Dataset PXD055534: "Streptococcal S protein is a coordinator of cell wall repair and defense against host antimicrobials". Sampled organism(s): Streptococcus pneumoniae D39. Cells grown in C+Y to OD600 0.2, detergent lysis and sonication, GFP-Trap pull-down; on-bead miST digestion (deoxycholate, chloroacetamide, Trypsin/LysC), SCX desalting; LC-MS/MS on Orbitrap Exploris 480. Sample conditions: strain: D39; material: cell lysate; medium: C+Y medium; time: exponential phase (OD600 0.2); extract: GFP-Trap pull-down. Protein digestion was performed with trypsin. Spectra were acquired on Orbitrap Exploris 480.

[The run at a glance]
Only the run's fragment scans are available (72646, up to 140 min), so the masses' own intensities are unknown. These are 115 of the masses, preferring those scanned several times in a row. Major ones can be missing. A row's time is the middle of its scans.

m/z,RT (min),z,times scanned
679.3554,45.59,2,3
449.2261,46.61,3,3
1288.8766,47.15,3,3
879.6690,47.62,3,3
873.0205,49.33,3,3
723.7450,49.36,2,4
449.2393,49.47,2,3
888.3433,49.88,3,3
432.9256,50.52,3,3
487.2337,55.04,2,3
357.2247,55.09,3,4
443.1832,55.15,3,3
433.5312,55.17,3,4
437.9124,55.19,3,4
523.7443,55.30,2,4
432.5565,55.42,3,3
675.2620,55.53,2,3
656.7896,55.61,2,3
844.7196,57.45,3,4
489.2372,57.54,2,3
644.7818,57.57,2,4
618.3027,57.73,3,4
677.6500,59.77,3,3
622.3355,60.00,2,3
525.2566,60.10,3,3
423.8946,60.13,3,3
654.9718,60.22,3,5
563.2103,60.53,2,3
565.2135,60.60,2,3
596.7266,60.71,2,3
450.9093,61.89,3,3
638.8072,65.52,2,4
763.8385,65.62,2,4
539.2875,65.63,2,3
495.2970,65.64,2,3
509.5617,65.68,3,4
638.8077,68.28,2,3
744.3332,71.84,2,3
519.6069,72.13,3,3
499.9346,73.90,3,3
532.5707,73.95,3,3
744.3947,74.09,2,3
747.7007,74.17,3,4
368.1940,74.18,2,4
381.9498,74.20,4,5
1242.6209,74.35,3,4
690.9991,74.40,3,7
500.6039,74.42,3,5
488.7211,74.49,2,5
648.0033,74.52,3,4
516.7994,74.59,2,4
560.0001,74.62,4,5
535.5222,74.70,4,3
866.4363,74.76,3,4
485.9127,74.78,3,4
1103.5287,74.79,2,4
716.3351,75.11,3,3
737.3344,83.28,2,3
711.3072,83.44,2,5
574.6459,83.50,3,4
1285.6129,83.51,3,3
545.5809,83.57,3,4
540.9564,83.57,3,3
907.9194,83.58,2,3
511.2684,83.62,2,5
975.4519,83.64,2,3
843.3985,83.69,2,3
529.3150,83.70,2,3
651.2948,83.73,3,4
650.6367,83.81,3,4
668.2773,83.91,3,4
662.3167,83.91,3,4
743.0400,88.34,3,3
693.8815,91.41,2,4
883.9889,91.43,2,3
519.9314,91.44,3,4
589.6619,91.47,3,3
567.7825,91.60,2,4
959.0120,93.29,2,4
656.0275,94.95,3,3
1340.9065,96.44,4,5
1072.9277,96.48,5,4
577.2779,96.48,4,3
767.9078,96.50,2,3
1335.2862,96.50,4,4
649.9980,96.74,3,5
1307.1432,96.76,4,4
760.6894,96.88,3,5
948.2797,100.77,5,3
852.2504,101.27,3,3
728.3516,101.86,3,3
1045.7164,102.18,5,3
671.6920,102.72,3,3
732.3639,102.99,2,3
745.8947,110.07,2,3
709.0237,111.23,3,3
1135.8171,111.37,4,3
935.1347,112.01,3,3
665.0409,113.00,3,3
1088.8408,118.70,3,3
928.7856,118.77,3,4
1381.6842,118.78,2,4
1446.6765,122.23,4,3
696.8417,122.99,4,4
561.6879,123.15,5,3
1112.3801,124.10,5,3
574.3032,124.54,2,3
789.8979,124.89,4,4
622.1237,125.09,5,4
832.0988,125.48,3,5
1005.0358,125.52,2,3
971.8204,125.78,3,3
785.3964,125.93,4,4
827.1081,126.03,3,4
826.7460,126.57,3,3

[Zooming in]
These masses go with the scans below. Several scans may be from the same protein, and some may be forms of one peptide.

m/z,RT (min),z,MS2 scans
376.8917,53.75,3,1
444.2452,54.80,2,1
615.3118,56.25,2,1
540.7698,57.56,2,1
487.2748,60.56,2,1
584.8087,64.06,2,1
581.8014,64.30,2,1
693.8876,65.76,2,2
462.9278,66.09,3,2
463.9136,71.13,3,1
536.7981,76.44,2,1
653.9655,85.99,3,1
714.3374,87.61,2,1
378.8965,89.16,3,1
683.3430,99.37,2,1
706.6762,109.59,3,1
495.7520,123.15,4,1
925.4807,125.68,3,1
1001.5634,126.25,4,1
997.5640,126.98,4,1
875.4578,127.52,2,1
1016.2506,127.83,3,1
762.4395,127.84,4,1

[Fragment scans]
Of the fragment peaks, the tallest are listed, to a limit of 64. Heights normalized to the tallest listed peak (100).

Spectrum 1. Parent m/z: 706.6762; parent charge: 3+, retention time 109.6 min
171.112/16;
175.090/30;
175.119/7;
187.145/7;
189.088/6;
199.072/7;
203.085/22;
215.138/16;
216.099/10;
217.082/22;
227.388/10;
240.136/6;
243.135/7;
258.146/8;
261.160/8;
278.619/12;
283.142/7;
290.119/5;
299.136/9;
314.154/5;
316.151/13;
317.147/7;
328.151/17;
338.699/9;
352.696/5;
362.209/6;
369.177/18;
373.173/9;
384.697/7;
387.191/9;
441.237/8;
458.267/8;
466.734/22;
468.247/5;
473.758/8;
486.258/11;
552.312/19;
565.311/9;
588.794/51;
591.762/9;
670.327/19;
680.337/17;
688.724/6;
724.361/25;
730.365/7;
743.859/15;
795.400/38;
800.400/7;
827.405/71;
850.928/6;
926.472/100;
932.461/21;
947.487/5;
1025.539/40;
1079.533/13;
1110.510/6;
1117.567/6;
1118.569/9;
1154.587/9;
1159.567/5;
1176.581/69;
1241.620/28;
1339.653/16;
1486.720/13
Peak annotations:
a2 175.09
y1 175.12
b2 203.09
b3 290.12
int(SQT-H2O) 299.14
int(SQT) 317.15
int(TIF) 362.21
y8^2 466.73
y4 552.31
y10^2 588.79
y11^2 670.33
y6 724.36
y12^2 743.86
y7 795.40
y13^2 800.40
y14^2 850.93
y8 932.46
y9 1079.53
y10-NH3 1159.57
y10 1176.58
y11 1339.65
y12 1486.72
Suggested sequence: MASQTIFYPFHAGDTYLR
Estimated probability: 0.99
Protein: Pneumococcal histidine triad protein E (phtE, A0A0H2ZNY2)

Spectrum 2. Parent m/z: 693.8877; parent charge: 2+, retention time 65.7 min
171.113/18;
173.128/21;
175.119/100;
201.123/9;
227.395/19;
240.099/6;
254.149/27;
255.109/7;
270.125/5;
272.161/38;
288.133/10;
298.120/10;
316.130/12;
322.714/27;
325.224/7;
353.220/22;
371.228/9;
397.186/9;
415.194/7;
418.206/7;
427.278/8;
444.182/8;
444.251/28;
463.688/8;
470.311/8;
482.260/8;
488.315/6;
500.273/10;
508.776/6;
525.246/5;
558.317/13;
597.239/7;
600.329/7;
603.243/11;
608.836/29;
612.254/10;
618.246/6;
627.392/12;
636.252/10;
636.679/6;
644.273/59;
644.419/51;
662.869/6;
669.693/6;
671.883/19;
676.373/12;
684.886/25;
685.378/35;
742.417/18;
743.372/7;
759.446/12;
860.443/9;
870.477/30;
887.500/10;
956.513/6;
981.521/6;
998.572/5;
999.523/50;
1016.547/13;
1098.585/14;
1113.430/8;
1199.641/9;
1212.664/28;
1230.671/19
Peak annotations:
b2 171.11
int(TV-CO) 173.13
y1 175.12
int(TV) 201.12
b3-H2O 254.15
b3 272.16
b4-H2O 353.22
b4 371.23
y3-NH3 427.28
y7^2 444.25
int(TVLR) 470.31
b5-H2O 482.26
b5 500.27
y8^2 508.78
y9^2 558.32
y10-NH3^2 600.33
y10^2 608.84
y5-NH3 627.39
y5 644.42
prec-H2O^2 684.89
prec-NH3^2 685.38
y6-NH3 742.42
y6 759.45
y7-NH3 870.48
y7 887.50
y8-NH3 999.52
y8 1016.55
y9-NH3 1098.59
y10-NH3 1199.64
b11 1212.66
Suggested sequence: GLTVEQDTVLRR
Estimated probability: 0.99
Protein: Large ribosomal subunit protein uL10 (rplJ, Q04JZ3)

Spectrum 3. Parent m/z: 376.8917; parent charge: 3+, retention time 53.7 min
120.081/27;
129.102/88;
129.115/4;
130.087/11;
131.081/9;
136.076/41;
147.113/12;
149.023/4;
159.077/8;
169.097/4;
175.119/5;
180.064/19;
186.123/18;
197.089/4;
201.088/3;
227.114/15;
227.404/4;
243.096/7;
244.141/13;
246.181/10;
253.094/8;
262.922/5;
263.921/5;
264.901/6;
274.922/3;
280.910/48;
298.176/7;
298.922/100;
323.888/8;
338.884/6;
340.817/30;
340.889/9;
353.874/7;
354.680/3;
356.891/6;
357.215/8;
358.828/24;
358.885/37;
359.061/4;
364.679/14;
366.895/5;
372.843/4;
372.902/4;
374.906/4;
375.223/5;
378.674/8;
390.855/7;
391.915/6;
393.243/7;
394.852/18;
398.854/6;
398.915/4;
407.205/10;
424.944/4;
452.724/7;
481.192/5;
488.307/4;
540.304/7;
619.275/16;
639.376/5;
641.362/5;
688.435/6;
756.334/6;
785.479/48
Peak annotations:
y1-H2O 129.10
y1-NH3 130.09
a2 131.08
y1 147.11
b2 159.08
y2 246.18
y3-H2O 357.22
y3 375.22
y7^2 393.24
y4 488.31
b7 641.36
y7 785.48
Suggested sequence: ASGKPSLIEVK
Estimated probability: 0.99
Protein: Probable transketolase (tkt, P22976)

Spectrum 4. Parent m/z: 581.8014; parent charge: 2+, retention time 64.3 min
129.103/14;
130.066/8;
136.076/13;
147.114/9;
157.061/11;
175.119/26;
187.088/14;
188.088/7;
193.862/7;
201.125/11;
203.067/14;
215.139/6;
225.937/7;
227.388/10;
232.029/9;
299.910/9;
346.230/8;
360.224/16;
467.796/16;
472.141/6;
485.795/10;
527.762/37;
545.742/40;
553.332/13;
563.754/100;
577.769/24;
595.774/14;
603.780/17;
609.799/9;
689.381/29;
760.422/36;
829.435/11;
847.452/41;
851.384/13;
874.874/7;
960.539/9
Peak annotations:
y1-H2O 129.10
y1 147.11
y2-NH3 201.13
b2 203.07
y4 360.22
y7 689.38
y8 760.42
y9-H2O 829.44
y9 847.45
y10 960.54
Suggested sequence: SDLSASELAAAK
Estimated probability: 0.98
Protein: Pneumococcal histidine triad protein E (phtE, A0A0H2ZNY2)

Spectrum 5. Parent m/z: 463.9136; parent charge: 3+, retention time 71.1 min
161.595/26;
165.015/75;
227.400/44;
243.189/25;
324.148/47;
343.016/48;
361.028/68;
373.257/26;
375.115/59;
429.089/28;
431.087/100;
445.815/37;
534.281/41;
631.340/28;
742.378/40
Peak annotations:
b2 324.15
y3 373.26
b4 534.28
b5 631.34
b6-NH3 742.38
Suggested sequence: WHPLPQEEVVR
Estimated probability: 0.90
Protein: Alpha-galactosylglucosyldiacylglycerol synthase (cpoA, Q8DPV9)

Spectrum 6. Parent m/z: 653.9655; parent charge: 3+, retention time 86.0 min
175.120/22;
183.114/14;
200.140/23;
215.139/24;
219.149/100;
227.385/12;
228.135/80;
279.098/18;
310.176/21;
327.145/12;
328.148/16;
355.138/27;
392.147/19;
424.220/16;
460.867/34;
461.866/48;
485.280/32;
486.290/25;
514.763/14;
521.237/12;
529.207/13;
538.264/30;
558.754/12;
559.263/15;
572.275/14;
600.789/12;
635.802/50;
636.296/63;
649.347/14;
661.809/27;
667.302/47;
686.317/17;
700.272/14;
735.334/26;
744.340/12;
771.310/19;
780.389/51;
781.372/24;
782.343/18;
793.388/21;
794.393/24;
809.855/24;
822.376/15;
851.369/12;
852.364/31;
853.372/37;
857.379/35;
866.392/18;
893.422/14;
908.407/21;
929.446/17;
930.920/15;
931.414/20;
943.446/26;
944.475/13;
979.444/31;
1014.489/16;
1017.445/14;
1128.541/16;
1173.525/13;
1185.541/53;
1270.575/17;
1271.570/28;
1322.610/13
Peak annotations:
a2 219.15
y2 310.18
int(FDE) 392.15
y3 424.22
y4-NH3 521.24
int(DEFH) 529.21
y4 538.26
y11^2 661.81
y5 667.30
y12^2 735.33
y6 780.39
y14^2 857.38
y15^2 930.92
y15^2 iso1 931.41
y7 943.45
y8 1014.49
b9 1017.45
y9 1128.54
y10 1185.54
y11 1322.61
Suggested sequence: VFDEFHGNAYLENNYK
Estimated probability: 0.99
Protein: Pneumococcal histidine triad protein E (phtE, A0A0H2ZNY2)

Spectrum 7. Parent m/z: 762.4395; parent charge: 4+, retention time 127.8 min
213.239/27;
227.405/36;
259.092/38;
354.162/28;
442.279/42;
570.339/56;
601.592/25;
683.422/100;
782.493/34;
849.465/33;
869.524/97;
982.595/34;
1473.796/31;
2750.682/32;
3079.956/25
Peak annotations:
b2 259.09
b3-H2O 354.16
y4 442.28
y5 570.34
y6 683.42
y7 782.49
y8 869.52
y9 982.60
Suggested sequence: EEILALATLPNREGLLSMLLSVLQAPVR
Estimated probability: 0.90
Protein: Large ribosomal subunit protein uL10 (rplJ, Q04JZ3)

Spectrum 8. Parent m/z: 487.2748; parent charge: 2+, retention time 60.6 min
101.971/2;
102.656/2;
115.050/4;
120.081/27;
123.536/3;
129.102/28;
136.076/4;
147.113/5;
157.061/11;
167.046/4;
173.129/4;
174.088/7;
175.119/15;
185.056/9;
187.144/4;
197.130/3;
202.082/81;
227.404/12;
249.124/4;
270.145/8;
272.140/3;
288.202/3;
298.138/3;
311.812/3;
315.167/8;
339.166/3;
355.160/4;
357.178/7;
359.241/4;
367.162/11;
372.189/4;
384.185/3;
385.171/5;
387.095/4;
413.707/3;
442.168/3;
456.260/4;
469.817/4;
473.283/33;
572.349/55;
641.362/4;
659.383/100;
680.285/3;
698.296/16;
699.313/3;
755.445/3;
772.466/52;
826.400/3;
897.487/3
Peak annotations:
a2 174.09
y1 175.12
b2-NH3 185.06
b2 202.08
y2 288.20
b3-NH3 298.14
b3 315.17
y3 359.24
int(SVNA) 372.19
b4-H2O 384.19
b4-NH3 385.17
y4-NH3 456.26
y4 473.28
y5 572.35
y6 659.38
y7-NH3 755.45
y7 772.47
Suggested sequence: SNLSVNAIR
Estimated probability: 0.99
Protein: Probable transketolase (tkt, P22976)

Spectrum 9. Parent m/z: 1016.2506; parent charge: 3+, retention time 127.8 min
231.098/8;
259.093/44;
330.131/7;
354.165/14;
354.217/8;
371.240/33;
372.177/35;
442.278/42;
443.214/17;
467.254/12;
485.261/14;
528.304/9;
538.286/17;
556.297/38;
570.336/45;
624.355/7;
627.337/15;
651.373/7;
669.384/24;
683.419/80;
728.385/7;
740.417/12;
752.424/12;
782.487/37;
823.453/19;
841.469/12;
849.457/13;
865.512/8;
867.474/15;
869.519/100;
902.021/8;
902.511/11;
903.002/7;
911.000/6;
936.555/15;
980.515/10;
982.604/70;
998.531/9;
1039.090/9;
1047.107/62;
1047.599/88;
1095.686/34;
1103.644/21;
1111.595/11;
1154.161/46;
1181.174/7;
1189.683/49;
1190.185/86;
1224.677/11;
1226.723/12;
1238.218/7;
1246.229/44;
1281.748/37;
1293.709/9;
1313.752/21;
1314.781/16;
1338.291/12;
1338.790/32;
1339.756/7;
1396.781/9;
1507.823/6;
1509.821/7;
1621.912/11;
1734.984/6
Same neutral mass as scan 7, at another charge and at about the same time. Recurring here: that scan's b2, y4, y5, y6, y7, y8 and y9.
Peak annotations:
a2 231.10
b2 259.09
b3-H2O 354.17
y3-NH3 354.22
y3 371.24
b3 372.18
y4 442.28
b4-H2O 467.25
b4 485.26
a5 528.30
b5-H2O 538.29
b5 556.30
y5 570.34
b6-H2O 651.37
b6 669.38
y6 683.42
b7 740.42
y7 782.49
b8-H2O 823.45
b8 841.47
y8 869.52
b17^2 911.00
y9 982.60
y19^2 1047.11
y10 1095.69
y20^2 1103.64
y21^2 1154.16
y22-NH3^2 1181.17
y22^2 1189.68
y22^2 iso1 1190.19
y11 1226.72
y23^2 1246.23
y24^2 1281.75
y12 1313.75
y25^2 1338.29
y25^2 iso1 1338.79
b14 1507.82
Suggested sequence: EEILALATLPNREGLLSMLLSVLQAPVR
Estimated probability: 0.99
Protein: Large ribosomal subunit protein uL10 (rplJ, Q04JZ3)

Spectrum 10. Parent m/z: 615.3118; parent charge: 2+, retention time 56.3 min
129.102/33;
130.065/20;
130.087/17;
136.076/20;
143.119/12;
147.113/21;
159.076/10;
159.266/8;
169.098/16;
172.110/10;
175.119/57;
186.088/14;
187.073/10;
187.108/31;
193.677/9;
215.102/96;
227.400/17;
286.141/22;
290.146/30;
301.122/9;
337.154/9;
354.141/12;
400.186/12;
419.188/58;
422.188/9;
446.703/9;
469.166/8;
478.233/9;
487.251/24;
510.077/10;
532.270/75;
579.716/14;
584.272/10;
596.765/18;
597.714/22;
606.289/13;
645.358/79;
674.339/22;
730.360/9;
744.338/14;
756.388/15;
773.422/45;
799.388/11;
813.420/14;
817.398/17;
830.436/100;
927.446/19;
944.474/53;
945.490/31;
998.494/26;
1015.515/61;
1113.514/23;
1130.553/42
Peak annotations:
int(DA-CO) 159.08
y1 175.12
int(AN) 186.09
int(DA) 187.07
a2 187.11
b2 215.10
b3 286.14
y2 290.15
b4 400.19
y3 419.19
y4 532.27
y5 645.36
y6-NH3 756.39
y6 773.42
y7-NH3 813.42
y7 830.44
y8-NH3 927.45
y8 944.47
y9-NH3 998.49
y9 1015.52
y10-NH3 1113.51
y10 1130.55
Suggested sequence: VDANGQLIEDR
Estimated probability: 0.99
Protein: Type I restriction-modification system, R subunit (hsdR, A0A0H2ZM06)

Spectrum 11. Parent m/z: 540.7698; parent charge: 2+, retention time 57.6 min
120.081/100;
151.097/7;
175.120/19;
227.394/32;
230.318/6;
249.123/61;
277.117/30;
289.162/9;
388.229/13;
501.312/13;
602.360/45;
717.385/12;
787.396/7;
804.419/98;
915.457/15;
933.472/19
Peak annotations:
immonium F 120.08
y1 175.12
a2 249.12
b2 277.12
y2 289.16
y7-NH3 787.40
y7 804.42
y8-H2O 915.46
y8 933.47
Suggested sequence: FELSSDLNR
Estimated probability: 0.80
Close rivals: other (prob. 0.20)
Protein: Putative glycosyl transferase (wcyD, Q4JZ47), if the peptide is right

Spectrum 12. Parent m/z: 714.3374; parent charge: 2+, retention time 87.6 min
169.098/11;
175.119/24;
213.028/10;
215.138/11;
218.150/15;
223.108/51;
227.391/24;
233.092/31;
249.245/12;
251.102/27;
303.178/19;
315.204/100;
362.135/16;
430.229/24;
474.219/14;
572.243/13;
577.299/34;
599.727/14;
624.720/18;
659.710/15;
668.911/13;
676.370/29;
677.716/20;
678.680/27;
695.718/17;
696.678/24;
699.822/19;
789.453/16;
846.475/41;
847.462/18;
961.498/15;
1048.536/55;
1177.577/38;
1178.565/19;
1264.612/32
Peak annotations:
int(PA) 169.10
y2 218.15
a2 223.11
b2-H2O 233.09
b2 251.10
y3 315.20
b3-H2O 362.14
y4 430.23
y5 577.30
y6 676.37
y7 789.45
y8 846.48
y9 961.50
y10 1048.54
y11 1177.58
y12 1264.61
Suggested sequence: YSESDGLVFDPAK
Estimated probability: 0.99
Protein: Pneumococcal histidine triad protein E (phtE, A0A0H2ZNY2)

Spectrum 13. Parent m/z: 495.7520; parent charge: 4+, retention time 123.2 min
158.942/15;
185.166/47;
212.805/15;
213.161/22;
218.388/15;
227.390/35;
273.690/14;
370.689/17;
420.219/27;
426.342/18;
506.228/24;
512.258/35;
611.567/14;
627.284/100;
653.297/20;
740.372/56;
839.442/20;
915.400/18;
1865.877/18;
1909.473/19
Peak annotations:
int(IV-CO) 185.17
int(IV) 213.16
y6^2 370.69
y7^2 420.22
b4 506.23
y4 512.26
y5 627.28
b5 653.30
y6 740.37
y7 839.44
b7 915.40
Suggested sequence: FDKDFFDLIVIDEAHR
Estimated probability: 0.90
Protein: Type I restriction-modification system, R subunit (hsdR, A0A0H2ZM06)

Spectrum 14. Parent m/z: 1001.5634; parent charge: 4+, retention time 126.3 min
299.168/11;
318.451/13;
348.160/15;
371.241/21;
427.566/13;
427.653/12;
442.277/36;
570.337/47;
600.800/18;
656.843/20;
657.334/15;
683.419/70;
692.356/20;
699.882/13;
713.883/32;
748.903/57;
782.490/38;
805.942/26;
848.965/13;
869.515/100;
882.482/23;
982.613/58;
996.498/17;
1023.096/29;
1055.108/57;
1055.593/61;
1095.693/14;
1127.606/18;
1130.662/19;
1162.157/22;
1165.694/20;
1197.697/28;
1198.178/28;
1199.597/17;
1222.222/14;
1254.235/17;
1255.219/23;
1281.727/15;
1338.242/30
Against scan 9, the neutral mass is about 956.49 Da heavier. Recurring here: that scan's y3, y4, y5, y6, y7, y8, y9 and y10.
Peak annotations:
b4 299.17
int(LSM[Oxidation]) 348.16
y3 371.24
y4 442.28
y5 570.34
b14^2 656.84
y6 683.42
b16^2 748.90
y7 782.49
y8 869.52
b19-H2O^2 882.48
y9 982.61
y19-CH4SO^2 1023.10
y19^2 1055.11
y10 1095.69
y21^2 1162.16
y22^2 1197.70
b13 1199.60
y23-CH4SO^2 1222.22
y23^2 1254.24
Suggested sequence: GGAIEGAVASKEEILALATLPNREGLLSM[Oxidation]LLSVLQAPVR
Estimated probability: 0.90
Protein: Large ribosomal subunit protein uL10 (rplJ, Q04JZ3)

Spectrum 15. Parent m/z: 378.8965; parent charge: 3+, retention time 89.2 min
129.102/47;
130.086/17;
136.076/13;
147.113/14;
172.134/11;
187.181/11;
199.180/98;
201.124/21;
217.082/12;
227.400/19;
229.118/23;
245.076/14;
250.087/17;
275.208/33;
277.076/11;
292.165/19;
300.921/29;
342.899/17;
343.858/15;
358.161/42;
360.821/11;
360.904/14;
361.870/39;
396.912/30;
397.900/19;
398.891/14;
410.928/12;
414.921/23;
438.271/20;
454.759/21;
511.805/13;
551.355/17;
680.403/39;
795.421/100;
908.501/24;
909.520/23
Peak annotations:
y1-H2O 129.10
y1-NH3 130.09
immonium Y 136.08
y1 147.11
a2 199.18
int(LD-CO) 201.12
int(DE-CO) 217.08
int(LD) 229.12
int(DE) 245.08
y2 275.21
int(YK) 292.17
int(LDE) 358.16
y3 438.27
y7^2 454.76
y4 551.36
y5 680.40
y6 795.42
y7 908.50
Suggested sequence: LILDELYKK
Estimated probability: 0.99
Protein: Type I restriction-modification system, R subunit (hsdR, A0A0H2ZM06)

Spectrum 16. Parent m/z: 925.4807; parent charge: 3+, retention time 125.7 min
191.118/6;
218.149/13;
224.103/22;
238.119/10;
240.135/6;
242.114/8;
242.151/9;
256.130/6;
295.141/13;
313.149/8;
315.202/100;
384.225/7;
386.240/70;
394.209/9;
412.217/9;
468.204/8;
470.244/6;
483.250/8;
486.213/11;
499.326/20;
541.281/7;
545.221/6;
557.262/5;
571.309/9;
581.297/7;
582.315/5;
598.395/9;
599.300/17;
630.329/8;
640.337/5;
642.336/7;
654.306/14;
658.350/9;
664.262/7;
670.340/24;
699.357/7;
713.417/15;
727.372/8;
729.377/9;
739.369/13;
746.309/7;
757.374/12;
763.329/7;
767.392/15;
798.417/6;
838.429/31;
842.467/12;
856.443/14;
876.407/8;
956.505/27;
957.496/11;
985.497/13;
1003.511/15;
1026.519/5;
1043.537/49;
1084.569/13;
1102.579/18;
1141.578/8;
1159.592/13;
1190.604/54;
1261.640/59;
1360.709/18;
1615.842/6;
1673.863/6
Peak annotations:
y2 218.15
int(GPS-H2O) 224.10
int(PSA-H2O) 238.12
int(APA) 240.14
int(GPS) 242.11
b3 242.15
int(PSA) 256.13
int(GPSA) 313.15
y3 315.20
y4 386.24
b5-H2O 468.20
y9-NH3^2 470.24
b5 486.21
y5 499.33
a6 571.31
b6-H2O 581.30
y6 598.40
b6 599.30
b7 670.34
y7 713.42
a8 729.38
b8-H2O 739.37
b8 757.37
b9-H2O 838.43
y8 842.47
b9 856.44
y9 956.51
b10-H2O 985.50
b10 1003.51
y10-NH3 1026.52
y10 1043.54
b11-H2O 1084.57
b11 1102.58
b12-H2O 1141.58
b12 1159.59
y11 1190.60
y12 1261.64
y13 1360.71
y16 1615.84
Suggested sequence: AGLEDLASVFVGPSAVAFSNEDVIAPAK
Estimated probability: 0.99
Protein: Large ribosomal subunit protein uL10 (rplJ, Q04JZ3)

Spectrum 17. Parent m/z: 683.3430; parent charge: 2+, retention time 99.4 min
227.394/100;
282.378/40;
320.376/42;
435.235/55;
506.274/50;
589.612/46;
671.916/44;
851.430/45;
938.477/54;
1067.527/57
Peak annotations:
y3 435.24
y4 506.27
y8 938.48
y9 1067.53
Suggested sequence: QGIEDGFLAPYR
Estimated probability: 0.90
Protein: Type I restriction-modification system, R subunit (hsdR, A0A0H2ZM06)

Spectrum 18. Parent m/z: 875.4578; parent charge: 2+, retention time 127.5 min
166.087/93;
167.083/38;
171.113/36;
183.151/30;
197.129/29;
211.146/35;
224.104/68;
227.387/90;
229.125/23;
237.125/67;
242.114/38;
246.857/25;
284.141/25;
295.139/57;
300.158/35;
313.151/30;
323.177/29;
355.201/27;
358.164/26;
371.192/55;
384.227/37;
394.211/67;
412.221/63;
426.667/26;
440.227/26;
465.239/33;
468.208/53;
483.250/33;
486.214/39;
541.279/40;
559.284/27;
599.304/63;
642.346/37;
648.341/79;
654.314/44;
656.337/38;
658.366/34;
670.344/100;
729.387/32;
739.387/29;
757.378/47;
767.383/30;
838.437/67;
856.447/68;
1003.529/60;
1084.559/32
Relative to scan 16, this peptide measures about 1024.52 Da lighter. The peaks in common include that scan's b5, b6, b7, b8, b9 and b10. Shifted by that mass: that scan's y11 to 166.09 (y1 here), y12 to 237.13 (y2 here).
Peak annotations:
y1 166.09
int(GL) 171.11
int(GPS-H2O) 224.10
y2 237.13
int(GPS) 242.11
int(GLE) 300.16
int(GPSA) 313.15
int(PSAV) 355.20
int(LED) 358.16
b4 371.19
b5-H2O 468.21
b5 486.21
b6 599.30
a7 642.35
y7 648.34
b7 670.34
y8-H2O 729.39
b8 757.38
b9-H2O 838.44
b9 856.45
b10 1003.53
b11-H2O 1084.56
Suggested sequence: AGLEDLASVFVGPSAVAF
Estimated probability: 0.99
Protein: Large ribosomal subunit protein uL10 (rplJ, Q04JZ3)

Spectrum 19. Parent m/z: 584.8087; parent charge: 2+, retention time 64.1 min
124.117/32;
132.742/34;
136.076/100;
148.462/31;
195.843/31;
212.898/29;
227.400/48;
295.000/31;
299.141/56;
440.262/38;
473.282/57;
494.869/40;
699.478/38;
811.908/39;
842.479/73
Peak annotations:
immonium Y 136.08
a2 299.14
y4 473.28
y7 842.48
Suggested sequence: YYQQIAINR
Estimated probability: 0.90
Protein: Type I restriction-modification system, R subunit (hsdR, A0A0H2ZM06)

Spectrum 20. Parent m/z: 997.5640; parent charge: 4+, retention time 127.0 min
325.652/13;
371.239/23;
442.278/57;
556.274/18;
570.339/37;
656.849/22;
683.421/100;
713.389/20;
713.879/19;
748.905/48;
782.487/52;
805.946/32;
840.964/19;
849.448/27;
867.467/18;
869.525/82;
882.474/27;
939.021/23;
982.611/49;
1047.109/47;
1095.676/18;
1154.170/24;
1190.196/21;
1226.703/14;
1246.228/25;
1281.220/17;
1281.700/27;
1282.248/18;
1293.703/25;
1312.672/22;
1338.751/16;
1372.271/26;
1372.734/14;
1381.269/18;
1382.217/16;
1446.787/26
Relative to scan 14, the neutral mass is about 16.00 Da lighter. Recurring here: that scan's y3, y4, y5, y6, y7, y8, y9 and y10. Moved by the same mass, divided by the ion's charge: scan 14's y19^2 to 1047.11, y21^2 to 1154.17, y23^2 to 1246.23.
Peak annotations:
y3 371.24
y4 442.28
b7 556.27
y5 570.34
b14^2 656.85
y6 683.42
b15^2 713.39
b16^2 748.91
y7 782.49
b18^2 840.96
y8 869.53
b19-H2O^2 882.47
b20-H2O^2 939.02
y9 982.61
y19^2 1047.11
y10 1095.68
y21^2 1154.17
y23^2 1246.23
b26^2 1281.22
b14 1312.67
b28-H2O^2 1372.27
b28-NH3^2 1372.73
b28^2 1381.27
b29^2 1446.79
Suggested sequence: GGAIEGAVASKEEILALATLPNREGLLSMLLSVLQAPVR
Estimated probability: 0.90
Protein: Large ribosomal subunit protein uL10 (rplJ, Q04JZ3)

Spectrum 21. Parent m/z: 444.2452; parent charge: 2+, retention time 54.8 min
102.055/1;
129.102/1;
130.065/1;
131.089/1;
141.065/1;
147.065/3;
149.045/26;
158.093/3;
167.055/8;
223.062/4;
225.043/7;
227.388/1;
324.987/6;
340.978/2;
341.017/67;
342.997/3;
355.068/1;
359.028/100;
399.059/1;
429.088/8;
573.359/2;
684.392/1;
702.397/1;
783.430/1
Peak annotations:
immonium E 102.06
y1-H2O 129.10
a2 158.09
y5 573.36
y6-H2O 684.39
y6 702.40
Suggested sequence: NAEALEIK
Estimated probability: 0.90
Protein: Large ribosomal subunit protein uL10 (rplJ, Q04JZ3)

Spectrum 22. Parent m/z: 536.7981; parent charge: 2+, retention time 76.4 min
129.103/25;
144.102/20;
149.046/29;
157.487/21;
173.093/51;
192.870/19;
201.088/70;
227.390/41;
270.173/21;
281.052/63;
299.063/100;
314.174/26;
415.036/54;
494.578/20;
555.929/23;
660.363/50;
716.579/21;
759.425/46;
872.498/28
Peak annotations:
y1-H2O 129.10
a2 173.09
b2 201.09
b3 314.17
y6 660.36
y7 759.43
y8 872.50
Suggested sequence: AELVDVVAEK
Estimated probability: 0.90
Protein: Large ribosomal subunit protein uL10 (rplJ, Q04JZ3)

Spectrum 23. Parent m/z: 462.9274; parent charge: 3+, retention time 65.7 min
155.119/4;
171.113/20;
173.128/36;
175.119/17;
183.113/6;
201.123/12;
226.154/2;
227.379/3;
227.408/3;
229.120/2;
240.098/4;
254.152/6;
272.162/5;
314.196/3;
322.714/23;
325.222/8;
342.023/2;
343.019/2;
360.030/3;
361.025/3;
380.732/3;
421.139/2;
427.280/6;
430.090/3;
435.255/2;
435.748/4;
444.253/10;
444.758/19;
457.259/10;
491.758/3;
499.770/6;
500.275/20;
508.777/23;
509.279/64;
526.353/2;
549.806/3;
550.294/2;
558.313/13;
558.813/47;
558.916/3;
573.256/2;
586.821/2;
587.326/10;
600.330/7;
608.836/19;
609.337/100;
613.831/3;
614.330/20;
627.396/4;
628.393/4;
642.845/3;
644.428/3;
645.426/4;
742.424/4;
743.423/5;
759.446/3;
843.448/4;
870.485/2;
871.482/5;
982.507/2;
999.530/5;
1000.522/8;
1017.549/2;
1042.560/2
The same neutral mass as scan 2, in a different charge state and at about the same time. Recurring here: that scan's b5, y1, y5, y6, y7^2, y8^2, y9^2 and y10^2.
Peak annotations:
b2 171.11
y1 175.12
b3-H2O 254.15
b3 272.16
y2-NH3 314.20
y5^2 322.71
y3-NH3 427.28
y7-H2O^2 435.26
y7-NH3^2 435.75
y7^2 444.25
prec-NH3^3 457.26
y8-H2O^2 499.77
b5 500.28
y8^2 508.78
y4-NH3 526.35
y9-NH3^2 549.81
y9^2 558.31
y10-NH3^2 600.33
y10^2 608.84
y5-NH3 627.40
y5 644.43
y6-NH3 742.42
y6 759.45
y7-NH3 870.49
y8-NH3 999.53
Suggested sequence: GLTVEQDTVLRR
Estimated probability: 0.99
Protein: Large ribosomal subunit protein uL10 (rplJ, Q04JZ3)

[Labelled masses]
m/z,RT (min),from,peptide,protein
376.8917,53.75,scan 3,ASGKPSLIEVK,tkt
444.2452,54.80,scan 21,NAEALEIK,rplJ
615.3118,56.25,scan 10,VDANGQLIEDR,hsdR
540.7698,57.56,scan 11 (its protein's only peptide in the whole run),FELSSDLNR (uncertain),"wcyD, if the peptide is right (rests on one peptide)"
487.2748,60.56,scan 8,SNLSVNAIR,tkt
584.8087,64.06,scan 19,YYQQIAINR,hsdR
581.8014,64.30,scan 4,SDLSASELAAAK,phtE
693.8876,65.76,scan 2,GLTVEQDTVLRR,rplJ
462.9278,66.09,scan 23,GLTVEQDTVLRR,rplJ
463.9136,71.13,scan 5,WHPLPQEEVVR,cpoA
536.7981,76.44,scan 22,AELVDVVAEK,rplJ
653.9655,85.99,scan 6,VFDEFHGNAYLENNYK,phtE
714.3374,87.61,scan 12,YSESDGLVFDPAK,phtE
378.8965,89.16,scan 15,LILDELYKK,hsdR
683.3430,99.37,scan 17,QGIEDGFLAPYR,hsdR
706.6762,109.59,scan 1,MASQTIFYPFHAGDTYLR,phtE
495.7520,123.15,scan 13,FDKDFFDLIVIDEAHR,hsdR
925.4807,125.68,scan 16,AGLEDLASVFVGPSAVAFSNEDVIAPAK,rplJ
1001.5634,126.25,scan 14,GGAIEGAVASKEEILALATLPNREGLLSM[Oxidation]LLSVLQAPVR,rplJ
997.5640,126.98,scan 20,GGAIEGAVASKEEILALATLPNREGLLSMLLSVLQAPVR,rplJ
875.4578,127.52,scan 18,AGLEDLASVFVGPSAVAF,rplJ
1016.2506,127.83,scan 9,EEILALATLPNREGLLSMLLSVLQAPVR,rplJ
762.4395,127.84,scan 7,EEILALATLPNREGLLSMLLSVLQAPVR,rplJ

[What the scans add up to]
- Scans 1, 4, 6 and 12: 4 peptides of Pneumococcal histidine triad protein E (phtE, A0A0H2ZNY2). These scans cover residues 215-226, 284-296, 709-726 and 743-758 of its 1039 residues.
- Scans 2, 7, 9, 14, 16, 18, 20, 21, 22 and 23: 7 peptides of Large ribosomal subunit protein uL10 (rplJ, Q04JZ3). These scans cover residues 10-19, 33-44, 68-95 and 103-149 of its 166 residues.
- Scans 3 and 8: 2 peptides of Probable transketolase (tkt, P22976). These scans cover residues 2-10 and 232-242 of its 658 residues.
- Scans 10, 13, 15, 17 and 19: 5 peptides of Type I restriction-modification system, R subunit (hsdR, A0A0H2ZM06). These scans cover residues 171-179, 286-301, 352-363, 383-393 and 648-656 of its 777 residues.